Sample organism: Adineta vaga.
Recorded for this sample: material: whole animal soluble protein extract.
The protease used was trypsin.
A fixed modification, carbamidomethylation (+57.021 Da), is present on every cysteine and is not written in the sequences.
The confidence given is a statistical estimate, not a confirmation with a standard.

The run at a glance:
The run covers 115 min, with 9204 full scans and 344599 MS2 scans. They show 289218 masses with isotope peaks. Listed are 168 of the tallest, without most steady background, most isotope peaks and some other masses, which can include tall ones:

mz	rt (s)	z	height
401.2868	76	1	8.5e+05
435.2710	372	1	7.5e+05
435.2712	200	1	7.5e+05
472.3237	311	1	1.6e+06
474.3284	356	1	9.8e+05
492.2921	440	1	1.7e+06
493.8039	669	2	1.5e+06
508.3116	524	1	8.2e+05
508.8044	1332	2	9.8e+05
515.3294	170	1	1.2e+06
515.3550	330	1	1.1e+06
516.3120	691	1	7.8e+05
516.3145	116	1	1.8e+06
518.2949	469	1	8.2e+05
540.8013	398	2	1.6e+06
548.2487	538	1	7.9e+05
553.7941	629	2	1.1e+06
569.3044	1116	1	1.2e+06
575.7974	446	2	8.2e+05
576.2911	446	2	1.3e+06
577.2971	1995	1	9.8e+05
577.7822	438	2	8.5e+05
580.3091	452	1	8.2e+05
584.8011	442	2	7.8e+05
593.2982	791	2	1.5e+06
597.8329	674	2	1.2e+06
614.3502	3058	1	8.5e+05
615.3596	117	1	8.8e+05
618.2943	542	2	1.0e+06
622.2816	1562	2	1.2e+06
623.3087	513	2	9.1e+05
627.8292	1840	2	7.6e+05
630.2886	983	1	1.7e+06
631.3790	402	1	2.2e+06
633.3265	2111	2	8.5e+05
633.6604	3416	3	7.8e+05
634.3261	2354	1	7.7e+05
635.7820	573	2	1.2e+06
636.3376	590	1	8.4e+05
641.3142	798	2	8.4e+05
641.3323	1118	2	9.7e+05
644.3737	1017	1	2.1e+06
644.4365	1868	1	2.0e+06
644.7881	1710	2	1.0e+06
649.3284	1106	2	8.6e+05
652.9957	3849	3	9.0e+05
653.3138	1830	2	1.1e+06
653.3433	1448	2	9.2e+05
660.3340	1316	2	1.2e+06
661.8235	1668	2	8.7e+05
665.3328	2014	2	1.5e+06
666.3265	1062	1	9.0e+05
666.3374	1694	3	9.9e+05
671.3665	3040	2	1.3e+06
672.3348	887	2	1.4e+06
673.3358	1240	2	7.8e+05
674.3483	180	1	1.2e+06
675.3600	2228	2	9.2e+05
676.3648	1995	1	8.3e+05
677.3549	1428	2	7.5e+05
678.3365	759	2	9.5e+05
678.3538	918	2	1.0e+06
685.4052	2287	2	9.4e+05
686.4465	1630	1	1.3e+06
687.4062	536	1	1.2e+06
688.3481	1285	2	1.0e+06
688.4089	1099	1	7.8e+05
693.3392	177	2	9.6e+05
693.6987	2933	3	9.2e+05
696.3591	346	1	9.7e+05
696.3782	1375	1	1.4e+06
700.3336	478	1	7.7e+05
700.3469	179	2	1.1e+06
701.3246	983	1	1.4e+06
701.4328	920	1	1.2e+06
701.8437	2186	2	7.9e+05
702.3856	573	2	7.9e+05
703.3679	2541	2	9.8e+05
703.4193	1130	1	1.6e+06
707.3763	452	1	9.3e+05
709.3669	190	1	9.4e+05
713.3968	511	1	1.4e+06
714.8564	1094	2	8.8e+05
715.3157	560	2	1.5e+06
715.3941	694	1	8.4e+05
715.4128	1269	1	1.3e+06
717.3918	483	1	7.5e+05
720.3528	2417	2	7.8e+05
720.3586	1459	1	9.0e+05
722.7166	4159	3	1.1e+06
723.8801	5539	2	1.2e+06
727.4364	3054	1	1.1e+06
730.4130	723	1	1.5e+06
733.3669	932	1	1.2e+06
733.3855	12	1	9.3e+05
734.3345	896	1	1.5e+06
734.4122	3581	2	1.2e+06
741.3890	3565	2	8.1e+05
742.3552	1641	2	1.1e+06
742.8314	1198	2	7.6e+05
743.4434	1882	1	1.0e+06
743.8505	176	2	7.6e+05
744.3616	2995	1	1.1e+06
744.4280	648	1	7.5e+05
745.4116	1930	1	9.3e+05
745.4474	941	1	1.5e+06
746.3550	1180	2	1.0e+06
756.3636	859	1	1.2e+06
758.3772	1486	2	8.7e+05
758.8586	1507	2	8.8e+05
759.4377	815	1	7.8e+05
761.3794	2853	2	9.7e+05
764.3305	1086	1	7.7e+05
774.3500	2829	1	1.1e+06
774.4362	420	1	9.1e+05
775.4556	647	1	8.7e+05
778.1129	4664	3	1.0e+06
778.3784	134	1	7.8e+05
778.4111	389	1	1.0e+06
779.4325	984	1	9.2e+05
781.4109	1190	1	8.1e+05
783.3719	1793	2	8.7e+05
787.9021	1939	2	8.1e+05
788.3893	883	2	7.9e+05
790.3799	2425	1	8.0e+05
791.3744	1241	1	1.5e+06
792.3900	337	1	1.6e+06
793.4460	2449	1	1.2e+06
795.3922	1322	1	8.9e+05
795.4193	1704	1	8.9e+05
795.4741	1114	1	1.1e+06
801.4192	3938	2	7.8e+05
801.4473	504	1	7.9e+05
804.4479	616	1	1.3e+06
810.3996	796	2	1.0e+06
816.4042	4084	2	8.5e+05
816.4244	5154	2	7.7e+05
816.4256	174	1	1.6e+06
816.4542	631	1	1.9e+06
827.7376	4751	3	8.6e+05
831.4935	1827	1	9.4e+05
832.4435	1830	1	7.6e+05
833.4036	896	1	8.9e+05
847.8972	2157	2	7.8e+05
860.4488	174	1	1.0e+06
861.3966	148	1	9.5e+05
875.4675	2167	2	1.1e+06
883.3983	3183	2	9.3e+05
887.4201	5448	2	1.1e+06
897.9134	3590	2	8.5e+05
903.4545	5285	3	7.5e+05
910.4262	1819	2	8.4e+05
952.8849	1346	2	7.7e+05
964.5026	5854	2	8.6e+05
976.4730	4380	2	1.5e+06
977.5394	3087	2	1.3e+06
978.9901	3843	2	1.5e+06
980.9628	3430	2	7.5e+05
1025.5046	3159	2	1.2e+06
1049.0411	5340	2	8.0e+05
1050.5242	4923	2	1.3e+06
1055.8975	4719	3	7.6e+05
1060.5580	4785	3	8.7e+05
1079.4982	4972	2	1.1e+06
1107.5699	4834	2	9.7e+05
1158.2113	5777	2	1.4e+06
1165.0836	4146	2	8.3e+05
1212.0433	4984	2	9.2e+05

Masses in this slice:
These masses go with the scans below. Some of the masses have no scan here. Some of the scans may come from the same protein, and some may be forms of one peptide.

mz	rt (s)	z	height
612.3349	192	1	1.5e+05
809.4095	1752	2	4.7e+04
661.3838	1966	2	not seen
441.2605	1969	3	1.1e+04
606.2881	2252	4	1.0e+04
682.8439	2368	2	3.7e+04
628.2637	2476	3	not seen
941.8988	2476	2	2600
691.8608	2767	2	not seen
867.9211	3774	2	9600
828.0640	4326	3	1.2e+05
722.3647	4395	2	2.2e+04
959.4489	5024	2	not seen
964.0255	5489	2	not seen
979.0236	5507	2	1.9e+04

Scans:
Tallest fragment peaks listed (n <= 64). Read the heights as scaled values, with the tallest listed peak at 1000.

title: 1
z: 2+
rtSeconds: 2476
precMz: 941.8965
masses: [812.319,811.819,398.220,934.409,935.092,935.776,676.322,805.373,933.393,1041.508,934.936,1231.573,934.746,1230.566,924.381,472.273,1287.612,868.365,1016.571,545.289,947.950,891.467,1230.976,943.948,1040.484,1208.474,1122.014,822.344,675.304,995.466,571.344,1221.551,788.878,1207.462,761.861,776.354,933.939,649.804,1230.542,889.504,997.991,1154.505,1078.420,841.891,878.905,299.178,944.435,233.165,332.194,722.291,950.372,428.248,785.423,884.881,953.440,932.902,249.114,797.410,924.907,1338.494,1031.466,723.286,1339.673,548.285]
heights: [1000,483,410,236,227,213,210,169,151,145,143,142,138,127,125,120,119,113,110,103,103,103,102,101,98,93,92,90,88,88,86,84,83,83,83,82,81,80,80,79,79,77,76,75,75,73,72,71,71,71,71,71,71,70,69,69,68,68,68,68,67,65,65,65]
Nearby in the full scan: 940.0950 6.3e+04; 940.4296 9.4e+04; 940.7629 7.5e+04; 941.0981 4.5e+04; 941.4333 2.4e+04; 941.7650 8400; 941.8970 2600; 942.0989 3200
Best candidate: FLHFMEENCEEQNR - secure, 99%
From: TGS domain-containing protein (EDS130_LOCUS16523, A0A814J1A7, Adineta ricciae)
Peak identities: 233.165: a2 | 398.220: b3 | 545.289: b4 | 675.304: y5 | 676.322: b5 | 805.373: b6 | 811.819: y12++ | 868.365: y13++ | 932.902: p-H2O++ | 933.393: p-NH3++ | 934.409: b7 | 1078.420: y8 | 1207.462: y9 | 1208.474: b9 | 1338.494: y10

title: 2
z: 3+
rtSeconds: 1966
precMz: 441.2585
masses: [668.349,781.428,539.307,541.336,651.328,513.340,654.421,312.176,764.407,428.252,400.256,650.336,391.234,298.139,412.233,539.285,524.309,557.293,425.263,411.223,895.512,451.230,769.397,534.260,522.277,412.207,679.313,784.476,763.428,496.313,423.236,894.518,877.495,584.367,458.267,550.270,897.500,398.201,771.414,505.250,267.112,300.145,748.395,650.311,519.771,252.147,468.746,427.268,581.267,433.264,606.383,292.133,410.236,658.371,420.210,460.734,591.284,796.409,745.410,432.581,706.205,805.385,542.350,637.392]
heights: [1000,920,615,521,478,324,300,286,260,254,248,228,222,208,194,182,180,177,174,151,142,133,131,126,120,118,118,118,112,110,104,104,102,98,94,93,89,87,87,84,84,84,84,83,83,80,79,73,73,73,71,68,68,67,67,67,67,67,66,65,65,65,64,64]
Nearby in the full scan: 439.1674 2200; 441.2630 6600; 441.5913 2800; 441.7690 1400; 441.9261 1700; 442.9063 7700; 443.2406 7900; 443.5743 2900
Best candidate: KADILLENLHR - secure, 99%
From: Dynein light intermediate chain (QVE165_LOCUS37848, A0A815M000, Adineta steineri)
Peak identities: 298.139: b3-NH3 | 312.176: y2 | 400.256: a4 | 411.223: b4-NH3 | 425.263: y3 | 428.252: b4 | 513.340: a5 | 522.277: y4-NH3 | 524.309: b5-NH3 | 539.307: y4 | 541.336: b5 | 637.392: b6-NH3 | 650.336: y5-H2O | 651.328: y5-NH3 | 654.421: b6 | 668.349: y5 | 763.428: y6-H2O | 764.407: y6-NH3 | 781.428: y6 | 877.495: y7-NH3 | 894.518: y7 | 897.500: b8

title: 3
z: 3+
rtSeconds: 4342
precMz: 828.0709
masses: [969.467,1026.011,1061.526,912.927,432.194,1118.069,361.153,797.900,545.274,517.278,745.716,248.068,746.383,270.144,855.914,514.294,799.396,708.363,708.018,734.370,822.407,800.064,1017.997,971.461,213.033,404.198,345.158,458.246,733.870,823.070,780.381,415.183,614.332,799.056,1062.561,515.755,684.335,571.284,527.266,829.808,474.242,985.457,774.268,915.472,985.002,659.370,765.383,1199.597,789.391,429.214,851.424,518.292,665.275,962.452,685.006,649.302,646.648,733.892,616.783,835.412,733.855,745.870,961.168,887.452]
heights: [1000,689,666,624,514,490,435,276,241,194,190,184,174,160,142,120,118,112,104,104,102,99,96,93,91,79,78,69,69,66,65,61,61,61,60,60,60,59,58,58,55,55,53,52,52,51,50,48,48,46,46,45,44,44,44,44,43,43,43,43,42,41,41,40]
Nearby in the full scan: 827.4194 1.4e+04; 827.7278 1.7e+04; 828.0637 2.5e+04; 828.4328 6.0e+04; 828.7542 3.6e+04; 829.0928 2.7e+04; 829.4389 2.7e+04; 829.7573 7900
Best candidate: SCLALIDDQHIWDMNRPLER - secure, 99%
From: TGS domain-containing protein (EDS130_LOCUS16523, A0A814J1A7, Adineta ricciae)
Peak identities: 248.068: b2 | 345.158: internal-CLA | 361.153: b3 | 404.198: a4 | 432.194: b4 | 458.246: y7++ | 514.294: y4 | 515.755: y8++ | 517.278: a5 | 527.266: b5-H2O | 545.274: b5 | 708.018: y17+++ | 733.870: y11++ | 734.370: y11++ 13C | 745.716: y18+++ | 789.391: y12-NH3++ | 797.900: y12++ | 799.056: y19+++ | 799.396: y19+++ 13C | 822.407: p-NH3+++ | 912.927: y14++ | 915.472: y7 | 969.467: y15++ | 1026.011: y16++ | 1061.526: y17++ | 1118.069: y18++

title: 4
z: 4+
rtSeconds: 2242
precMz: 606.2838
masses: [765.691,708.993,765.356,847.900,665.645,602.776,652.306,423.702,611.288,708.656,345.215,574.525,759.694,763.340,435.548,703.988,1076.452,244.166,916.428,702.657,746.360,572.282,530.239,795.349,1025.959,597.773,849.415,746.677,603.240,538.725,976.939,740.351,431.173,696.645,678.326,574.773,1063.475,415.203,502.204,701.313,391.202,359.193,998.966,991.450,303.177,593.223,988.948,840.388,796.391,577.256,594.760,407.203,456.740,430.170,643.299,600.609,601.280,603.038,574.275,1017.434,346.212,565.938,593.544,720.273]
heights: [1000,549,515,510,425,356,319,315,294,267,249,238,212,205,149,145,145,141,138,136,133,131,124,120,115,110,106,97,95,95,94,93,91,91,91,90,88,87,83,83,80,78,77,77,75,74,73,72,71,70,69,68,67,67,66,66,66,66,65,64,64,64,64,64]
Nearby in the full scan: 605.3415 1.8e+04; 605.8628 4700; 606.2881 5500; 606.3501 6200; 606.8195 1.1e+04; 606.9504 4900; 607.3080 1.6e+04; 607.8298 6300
Best candidate: GAGLEYHYIDVKDDDRDDTPK - secure, 99%
From: Dynein light intermediate chain (QVE165_LOCUS37848, A0A815M000, Adineta steineri)
Peak identities: 244.166: y2 | 345.215: y3 | 423.702: y7++ | 430.170: internal-EYH | 538.725: y9++ | 574.275: y19++++ | 602.776: y10++ | 611.288: y15+++ | 643.299: y11-H2O++ | 652.306: y11++ | 665.645: y16+++ | 701.313: y12-NH3++ | 708.656: y17+++ | 708.993: y17+++ 13C | 765.356: y19+++ | 765.691: y19+++ 13C | 847.900: y14++ | 916.428: y15++ | 988.948: y16-H2O++ | 1076.452: y9

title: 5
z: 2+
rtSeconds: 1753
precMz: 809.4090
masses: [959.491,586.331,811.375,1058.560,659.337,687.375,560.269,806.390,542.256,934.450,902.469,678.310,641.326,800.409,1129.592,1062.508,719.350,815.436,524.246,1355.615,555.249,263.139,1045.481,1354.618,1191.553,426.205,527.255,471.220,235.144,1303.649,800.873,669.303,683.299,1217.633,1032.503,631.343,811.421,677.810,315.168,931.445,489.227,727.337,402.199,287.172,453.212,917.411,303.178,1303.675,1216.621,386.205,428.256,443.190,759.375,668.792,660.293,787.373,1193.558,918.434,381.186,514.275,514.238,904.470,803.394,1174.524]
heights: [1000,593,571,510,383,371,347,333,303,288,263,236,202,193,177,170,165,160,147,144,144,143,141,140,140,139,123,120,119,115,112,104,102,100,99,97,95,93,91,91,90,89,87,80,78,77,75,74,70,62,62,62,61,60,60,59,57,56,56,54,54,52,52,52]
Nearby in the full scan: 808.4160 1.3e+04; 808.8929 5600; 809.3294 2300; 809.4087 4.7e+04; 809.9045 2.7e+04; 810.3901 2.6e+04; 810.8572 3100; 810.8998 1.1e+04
Best candidate: TSGVSGGIGSQTPSVAGR - probable, 85% or another sequence or form - outside chance, 15%
From: Dynein light intermediate chain (QVE165_LOCUS37848, A0A815M000, Adineta steineri)
Peak identities: 303.178: y3 | 315.168: internal-SGGI | 386.205: internal-IGSQ | 471.220: b6-H2O | 489.227: b6 | 586.331: y6 | 631.343: a8 | 641.326: b8-H2O | 659.337: b8 | 687.375: y7 | 800.409: p-H2O++ | 803.394: b10 | 815.436: y8 | 902.469: y9 | 931.445: b11 | 959.491: y10 | 1032.503: b12 | 1129.592: y12

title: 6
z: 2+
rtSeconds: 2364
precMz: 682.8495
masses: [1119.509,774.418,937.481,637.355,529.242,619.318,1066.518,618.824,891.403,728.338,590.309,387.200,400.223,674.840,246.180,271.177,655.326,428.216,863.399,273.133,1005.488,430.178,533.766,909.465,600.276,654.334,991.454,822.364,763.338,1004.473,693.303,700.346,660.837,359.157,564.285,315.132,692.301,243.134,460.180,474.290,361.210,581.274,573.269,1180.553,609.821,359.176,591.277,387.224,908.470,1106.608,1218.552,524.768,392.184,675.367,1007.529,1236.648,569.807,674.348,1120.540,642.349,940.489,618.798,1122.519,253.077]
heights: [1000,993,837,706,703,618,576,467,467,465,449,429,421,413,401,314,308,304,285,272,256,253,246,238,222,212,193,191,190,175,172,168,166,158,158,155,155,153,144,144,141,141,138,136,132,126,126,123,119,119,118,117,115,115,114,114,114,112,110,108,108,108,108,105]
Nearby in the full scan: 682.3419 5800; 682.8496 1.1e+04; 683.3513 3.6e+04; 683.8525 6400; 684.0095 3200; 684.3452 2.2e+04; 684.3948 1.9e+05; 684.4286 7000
Best candidate: GAGLEYHYIDVK - secure, 99%
From: Dynein light intermediate chain (QVE165_LOCUS37848, A0A815M000, Adineta steineri)
Peak identities: 243.134: internal-LE | 246.180: y2 | 361.210: y3 | 392.184: internal-YID | 400.223: a5 | 428.216: b5 | 474.290: y4 | 524.768: y8-H2O++ | 529.242: internal-HYID | 533.766: y8++ | 573.269: b6-H2O | 590.309: y9++ | 591.277: b6 | 609.821: y10-H2O++ | 618.824: y10++ | 637.355: y5 | 654.334: y11++ | 700.346: a7 | 728.338: b7 | 774.418: y6 | 891.403: b8 | 937.481: y7 | 1004.473: b9 | 1066.518: y8 | 1119.509: b10 | 1236.648: y10

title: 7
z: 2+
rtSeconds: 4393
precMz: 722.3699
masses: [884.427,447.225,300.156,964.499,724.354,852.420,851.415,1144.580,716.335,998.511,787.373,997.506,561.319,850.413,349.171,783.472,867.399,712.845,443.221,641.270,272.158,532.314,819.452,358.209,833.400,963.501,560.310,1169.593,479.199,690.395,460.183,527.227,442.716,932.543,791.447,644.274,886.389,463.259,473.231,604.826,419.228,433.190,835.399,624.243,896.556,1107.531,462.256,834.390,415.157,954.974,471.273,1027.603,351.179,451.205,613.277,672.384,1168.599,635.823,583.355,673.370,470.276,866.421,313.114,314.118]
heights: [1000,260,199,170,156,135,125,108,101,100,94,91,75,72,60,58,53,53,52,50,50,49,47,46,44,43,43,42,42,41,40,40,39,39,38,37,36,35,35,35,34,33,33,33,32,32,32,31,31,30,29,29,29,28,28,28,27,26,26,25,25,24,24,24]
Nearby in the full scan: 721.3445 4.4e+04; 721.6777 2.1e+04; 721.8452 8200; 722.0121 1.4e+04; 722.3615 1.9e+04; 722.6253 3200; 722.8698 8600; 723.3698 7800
Best candidate: DAIFIPAGWDNPK - secure, 99%
From: a variant or close relative of Dynein light intermediate chain (QVE165_LOCUS37848, A0A815M000, Adineta steineri)
Peak identities: 272.158: a3 | 300.156: b3 | 358.209: y3 | 419.228: a4 | 442.716: y8++ | 447.225: b4 | 473.231: y4 | 527.227: internal-PAGWD | 532.314: a5 | 560.310: b5 | 641.270: internal-PAGWDN | 716.335: y6 | 787.373: y7 | 866.421: y8-H2O | 867.399: y8-NH3 | 884.427: y8 | 997.506: y9 | 998.511: y9 13C | 1144.580: y10

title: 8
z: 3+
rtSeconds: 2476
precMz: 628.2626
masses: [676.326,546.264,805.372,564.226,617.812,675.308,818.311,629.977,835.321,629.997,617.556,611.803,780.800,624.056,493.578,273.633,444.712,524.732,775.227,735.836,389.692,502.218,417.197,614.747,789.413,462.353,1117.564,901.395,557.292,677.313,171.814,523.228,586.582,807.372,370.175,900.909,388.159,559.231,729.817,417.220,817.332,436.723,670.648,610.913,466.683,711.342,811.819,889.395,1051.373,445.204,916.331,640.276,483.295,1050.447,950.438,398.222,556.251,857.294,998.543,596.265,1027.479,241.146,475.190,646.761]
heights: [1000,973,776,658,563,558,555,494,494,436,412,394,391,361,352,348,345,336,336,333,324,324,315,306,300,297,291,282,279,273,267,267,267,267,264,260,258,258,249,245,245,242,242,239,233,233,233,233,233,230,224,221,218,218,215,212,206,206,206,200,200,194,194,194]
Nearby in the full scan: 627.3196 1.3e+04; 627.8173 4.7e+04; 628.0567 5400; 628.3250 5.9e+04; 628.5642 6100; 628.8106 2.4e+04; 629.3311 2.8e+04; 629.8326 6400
Same neutral mass as scan 1, at another charge and at about the same time. Recurring here: scan 1's b3, b5, b6, y5 and y12++.
Best candidate: FLHFMEENCEEQNR - probable, 90%
From: TGS domain-containing protein (EDS130_LOCUS16523, A0A814J1A7, Adineta ricciae)
Peak identities: 273.633: y4++ | 398.222: b3 | 417.220: y3 | 466.683: y7-NH3++ | 475.190: y7++ | 524.732: b8++ | 546.264: y4 | 675.308: y5 | 676.326: b5 | 805.372: b6 | 811.819: y12++ | 817.332: y6-H2O | 818.311: y6-NH3

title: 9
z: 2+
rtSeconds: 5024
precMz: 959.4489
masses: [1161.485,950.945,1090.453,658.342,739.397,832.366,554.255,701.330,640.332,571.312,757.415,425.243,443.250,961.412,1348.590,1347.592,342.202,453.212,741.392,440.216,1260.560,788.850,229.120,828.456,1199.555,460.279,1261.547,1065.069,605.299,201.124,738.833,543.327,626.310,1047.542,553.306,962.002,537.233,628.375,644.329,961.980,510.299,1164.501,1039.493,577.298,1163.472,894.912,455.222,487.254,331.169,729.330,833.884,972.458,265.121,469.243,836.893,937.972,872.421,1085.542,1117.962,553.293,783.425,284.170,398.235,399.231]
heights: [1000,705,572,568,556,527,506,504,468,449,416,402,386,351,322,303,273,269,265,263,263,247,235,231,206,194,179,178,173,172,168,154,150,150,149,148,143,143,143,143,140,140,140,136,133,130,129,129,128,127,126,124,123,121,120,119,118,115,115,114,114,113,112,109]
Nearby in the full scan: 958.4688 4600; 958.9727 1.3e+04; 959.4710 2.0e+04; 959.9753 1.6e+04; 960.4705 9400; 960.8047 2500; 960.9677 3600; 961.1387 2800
Best candidate: unidentified

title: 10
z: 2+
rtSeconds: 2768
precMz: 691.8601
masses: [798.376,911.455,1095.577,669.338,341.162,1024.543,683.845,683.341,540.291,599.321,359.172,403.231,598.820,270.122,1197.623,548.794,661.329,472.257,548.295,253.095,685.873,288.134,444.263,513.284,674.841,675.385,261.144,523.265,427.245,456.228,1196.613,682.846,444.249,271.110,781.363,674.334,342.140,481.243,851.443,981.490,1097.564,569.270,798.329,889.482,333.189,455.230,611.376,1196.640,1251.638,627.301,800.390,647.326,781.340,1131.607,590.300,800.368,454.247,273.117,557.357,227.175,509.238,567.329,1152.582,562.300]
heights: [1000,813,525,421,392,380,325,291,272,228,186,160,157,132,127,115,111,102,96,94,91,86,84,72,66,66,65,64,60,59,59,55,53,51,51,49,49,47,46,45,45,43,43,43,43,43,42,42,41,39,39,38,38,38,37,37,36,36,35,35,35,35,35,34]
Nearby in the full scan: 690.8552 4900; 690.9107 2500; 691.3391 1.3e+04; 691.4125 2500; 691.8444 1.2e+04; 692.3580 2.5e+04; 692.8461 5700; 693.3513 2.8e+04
Best candidate: WTALLEEHIDR - secure, 99%
From: Dynein light intermediate chain (QVE165_LOCUS37848, A0A815M000, Adineta steineri)
Peak identities: 227.175: internal-LL | 270.122: b2-H2O | 273.117: y2-NH3 | 288.134: b2 | 341.162: b3-H2O | 359.172: b3 | 403.231: y3 | 444.263: a4 | 454.247: b4-H2O | 456.228: y7++ | 472.257: b4 | 509.238: internal-LEEH | 523.265: y4-NH3 | 540.291: y4 | 548.295: y9++ | 548.794: y9++ 13C | 567.329: b5-H2O | 590.300: y10-NH3++ | 598.820: y10++ | 599.321: y10++ 13C | 669.338: y5 | 682.846: p-H2O++ | 683.341: p-NH3++ | 683.845: p-NH3++ 13C | 781.340: y6-NH3 | 798.376: y6 | 911.455: y7 | 1024.543: y8 | 1095.577: y9 | 1196.640: y10

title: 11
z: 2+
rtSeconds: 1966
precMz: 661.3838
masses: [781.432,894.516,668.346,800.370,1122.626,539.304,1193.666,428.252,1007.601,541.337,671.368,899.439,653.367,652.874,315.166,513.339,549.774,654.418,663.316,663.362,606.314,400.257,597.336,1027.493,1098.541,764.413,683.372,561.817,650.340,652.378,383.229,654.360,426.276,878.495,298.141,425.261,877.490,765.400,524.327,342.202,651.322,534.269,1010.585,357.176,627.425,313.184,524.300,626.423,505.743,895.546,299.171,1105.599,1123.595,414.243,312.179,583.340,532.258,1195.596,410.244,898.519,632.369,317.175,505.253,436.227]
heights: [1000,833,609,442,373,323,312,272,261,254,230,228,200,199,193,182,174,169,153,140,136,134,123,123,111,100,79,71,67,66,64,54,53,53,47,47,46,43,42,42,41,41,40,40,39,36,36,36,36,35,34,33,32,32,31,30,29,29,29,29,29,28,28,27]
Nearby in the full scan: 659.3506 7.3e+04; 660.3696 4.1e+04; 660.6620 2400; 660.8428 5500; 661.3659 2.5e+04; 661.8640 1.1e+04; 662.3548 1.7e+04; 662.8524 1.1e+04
The same neutral mass as scan 2, in a different charge state and at about the same time. Shared peaks include that scan's b5, b6, y2, y3, y4, y5, y6 and y7.
Best candidate: KADILLENLHR - secure, 99%
From: Dynein light intermediate chain (QVE165_LOCUS37848, A0A815M000, Adineta steineri)
Peak identities: 298.141: b3-NH3 | 312.179: y2 | 315.166: b3 | 342.202: internal-DIL | 357.176: internal-LEN | 383.229: b7-H2O++ | 400.257: a4 | 410.244: b4-H2O | 425.261: y3 | 428.252: b4 | 513.339: a5 | 539.304: y4 | 541.337: b5 | 561.817: y9++ | 597.336: y10++ | 626.423: a6 | 650.340: y5-H2O | 651.322: y5-NH3 | 652.378: p-H2O++ | 652.874: p-NH3++ | 654.418: b6 | 668.346: y5 | 764.413: y6-NH3 | 781.432: y6 | 877.490: y7-NH3 | 894.516: y7 | 1007.601: y8 | 1010.585: b9 | 1105.599: y9-NH3 | 1122.626: y9 | 1193.666: y10

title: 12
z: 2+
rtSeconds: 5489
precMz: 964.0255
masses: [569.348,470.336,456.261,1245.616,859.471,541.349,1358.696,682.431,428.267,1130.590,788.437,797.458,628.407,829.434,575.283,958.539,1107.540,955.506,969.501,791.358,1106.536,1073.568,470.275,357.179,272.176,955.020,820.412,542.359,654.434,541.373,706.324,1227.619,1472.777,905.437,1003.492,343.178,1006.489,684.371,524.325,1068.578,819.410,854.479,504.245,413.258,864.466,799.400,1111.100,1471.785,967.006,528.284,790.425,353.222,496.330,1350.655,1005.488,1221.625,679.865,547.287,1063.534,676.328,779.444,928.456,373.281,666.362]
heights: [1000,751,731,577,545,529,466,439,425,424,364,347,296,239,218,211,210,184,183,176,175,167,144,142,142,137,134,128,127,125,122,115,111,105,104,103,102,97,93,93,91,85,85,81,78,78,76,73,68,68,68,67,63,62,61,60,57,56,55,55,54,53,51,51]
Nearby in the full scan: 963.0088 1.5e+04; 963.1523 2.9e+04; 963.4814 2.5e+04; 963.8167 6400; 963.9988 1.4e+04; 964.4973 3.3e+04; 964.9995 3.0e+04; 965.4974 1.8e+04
Best candidate: LGVWILDGDVACSAPLLK - secure, 99%
From: Dynein light intermediate chain (QVE165_LOCUS37848, A0A815M000, Adineta steineri)
Peak identities: 343.178: internal-GVW | 373.281: y3 | 413.258: internal-WIL | 428.267: a4 | 456.261: b4 | 470.336: y4 | 528.284: y10-H2O++ | 541.349: a5 | 541.373: y5 | 569.348: b5 | 628.407: y6 | 654.434: a6 | 679.865: y13++ | 682.431: b6 | 779.444: b7-H2O | 788.437: y7 | 797.458: b7 | 829.434: y15++ | 854.479: b8 | 859.471: y8 | 955.020: p-H2O++ | 955.506: p-NH3++ | 958.539: y9 | 969.501: b9 | 1068.578: b10 | 1073.568: y10 | 1130.590: y11 | 1227.619: y12-H2O | 1245.616: y12 | 1358.696: y13 | 1471.785: y14 | 1472.777: y14 13C

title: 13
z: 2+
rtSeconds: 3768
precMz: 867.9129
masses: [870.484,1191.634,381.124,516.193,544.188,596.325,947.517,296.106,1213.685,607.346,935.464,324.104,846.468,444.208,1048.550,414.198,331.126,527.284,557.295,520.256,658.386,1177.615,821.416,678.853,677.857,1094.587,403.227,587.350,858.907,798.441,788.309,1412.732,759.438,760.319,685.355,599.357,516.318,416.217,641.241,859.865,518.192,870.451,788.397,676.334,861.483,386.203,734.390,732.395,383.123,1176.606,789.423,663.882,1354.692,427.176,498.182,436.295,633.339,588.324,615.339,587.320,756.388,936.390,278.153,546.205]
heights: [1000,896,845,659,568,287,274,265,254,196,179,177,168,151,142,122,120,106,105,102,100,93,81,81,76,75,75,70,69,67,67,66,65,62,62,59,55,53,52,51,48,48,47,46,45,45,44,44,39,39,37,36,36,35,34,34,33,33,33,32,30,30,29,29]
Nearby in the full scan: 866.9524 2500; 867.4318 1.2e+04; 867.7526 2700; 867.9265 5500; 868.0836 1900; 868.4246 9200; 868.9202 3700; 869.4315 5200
Best candidate: CYGYPFTSTAAIVER - secure, 99%
From: Dynein light intermediate chain (QVE165_LOCUS37848, A0A815M000, Adineta steineri)
Peak identities: 296.106: a2 | 324.104: b2 | 381.124: b3 | 386.203: y3-NH3 | 403.227: y3 | 516.193: a4 | 516.318: y4 | 544.188: b4 | 587.320: y11-H2O++ | 587.350: y5 | 596.325: y11++ | 641.241: b5 | 658.386: y6 | 677.857: y12++ | 759.438: y7 | 760.319: a6 | 788.309: b6 | 846.468: y8 | 858.907: p-H2O++ | 947.517: y9 | 1094.587: y10 | 1191.634: y11 | 1354.692: y12

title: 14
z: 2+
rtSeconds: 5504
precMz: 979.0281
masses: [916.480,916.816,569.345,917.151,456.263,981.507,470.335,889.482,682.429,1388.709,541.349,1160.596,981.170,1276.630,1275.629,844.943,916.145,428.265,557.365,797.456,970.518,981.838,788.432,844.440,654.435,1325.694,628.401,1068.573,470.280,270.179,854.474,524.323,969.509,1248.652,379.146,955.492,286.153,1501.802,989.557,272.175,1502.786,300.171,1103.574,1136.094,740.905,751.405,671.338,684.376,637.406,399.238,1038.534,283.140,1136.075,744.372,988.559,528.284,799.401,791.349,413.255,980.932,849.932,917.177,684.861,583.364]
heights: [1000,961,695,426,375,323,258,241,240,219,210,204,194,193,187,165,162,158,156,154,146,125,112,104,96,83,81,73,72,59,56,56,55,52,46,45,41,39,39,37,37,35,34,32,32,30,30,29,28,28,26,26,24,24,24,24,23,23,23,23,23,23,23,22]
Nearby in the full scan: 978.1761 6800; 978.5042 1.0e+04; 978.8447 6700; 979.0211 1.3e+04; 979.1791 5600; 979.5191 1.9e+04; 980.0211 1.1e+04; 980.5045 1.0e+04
Best candidate: LGVWILDGDVTCASPLLK - secure, 99%
From: a variant or close relative of Dynein light intermediate chain (QVE165_LOCUS37848, A0A815M000, Adineta steineri)
Peak identities: 270.179: b3 | 272.175: internal-WI-CO | 286.153: internal-VW | 300.171: internal-WI | 399.238: internal-VWI | 413.255: internal-WIL | 428.265: a4 | 456.263: b4 | 470.335: y4 | 528.284: internal-WILD | 541.349: a5 | 557.365: y5 | 569.345: b5 | 628.401: y6 | 654.435: a6 | 682.429: b6 | 751.405: y14++ | 788.432: y7 | 797.456: b7 | 844.440: y15++ | 844.943: y15++ 13C | 854.474: b8 | 889.482: y8 | 969.509: b9 | 970.518: p-NH3++ | 988.559: y9 | 1068.573: b10 | 1103.574: y10 | 1160.596: y11 | 1275.629: y12 | 1276.630: y12 13C | 1388.709: y13 | 1501.802: y14

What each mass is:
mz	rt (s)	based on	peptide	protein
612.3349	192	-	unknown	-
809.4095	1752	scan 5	TSGVSGGIGSQTPSVAGR	Dynein light intermediate chain (A0A815M000)
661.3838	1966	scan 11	KADILLENLHR	Dynein light intermediate chain (A0A815M000)
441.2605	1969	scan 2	KADILLENLHR	Dynein light intermediate chain (A0A815M000)
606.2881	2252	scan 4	GAGLEYHYIDVKDDDRDDTPK	Dynein light intermediate chain (A0A815M000)
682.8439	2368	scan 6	GAGLEYHYIDVK	Dynein light intermediate chain (A0A815M000)
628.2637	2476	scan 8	FLHFMEENCEEQNR	TGS domain-containing protein (A0A814J1A7)
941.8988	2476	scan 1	FLHFMEENCEEQNR	TGS domain-containing protein (A0A814J1A7)
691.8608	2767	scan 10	WTALLEEHIDR	Dynein light intermediate chain (A0A815M000)
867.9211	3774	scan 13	CYGYPFTSTAAIVER	Dynein light intermediate chain (A0A815M000)
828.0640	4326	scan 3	SCLALIDDQHIWDMNRPLER	TGS domain-containing protein (A0A814J1A7)
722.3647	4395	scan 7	DAIFIPAGWDNPK	a variant or close relative of Dynein light intermediate chain (A0A815M000)
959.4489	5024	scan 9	unknown	-
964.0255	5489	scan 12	LGVWILDGDVACSAPLLK	Dynein light intermediate chain (A0A815M000)
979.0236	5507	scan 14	LGVWILDGDVTCASPLLK	a variant or close relative of Dynein light intermediate chain (A0A815M000)

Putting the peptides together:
- Scans 1, 3 and 8: 2 peptides of TGS domain-containing protein (EDS130_LOCUS16523, A0A814J1A7, Adineta ricciae). These scans cover residues 93-112 and 118-131 of its 336 residues.
- Scans 2, 4, 5, 6, 7, 10, 11, 12, 13 and 14: 9 peptides of Dynein light intermediate chain (QVE165_LOCUS37848, A0A815M000, Adineta steineri) or of its close relatives.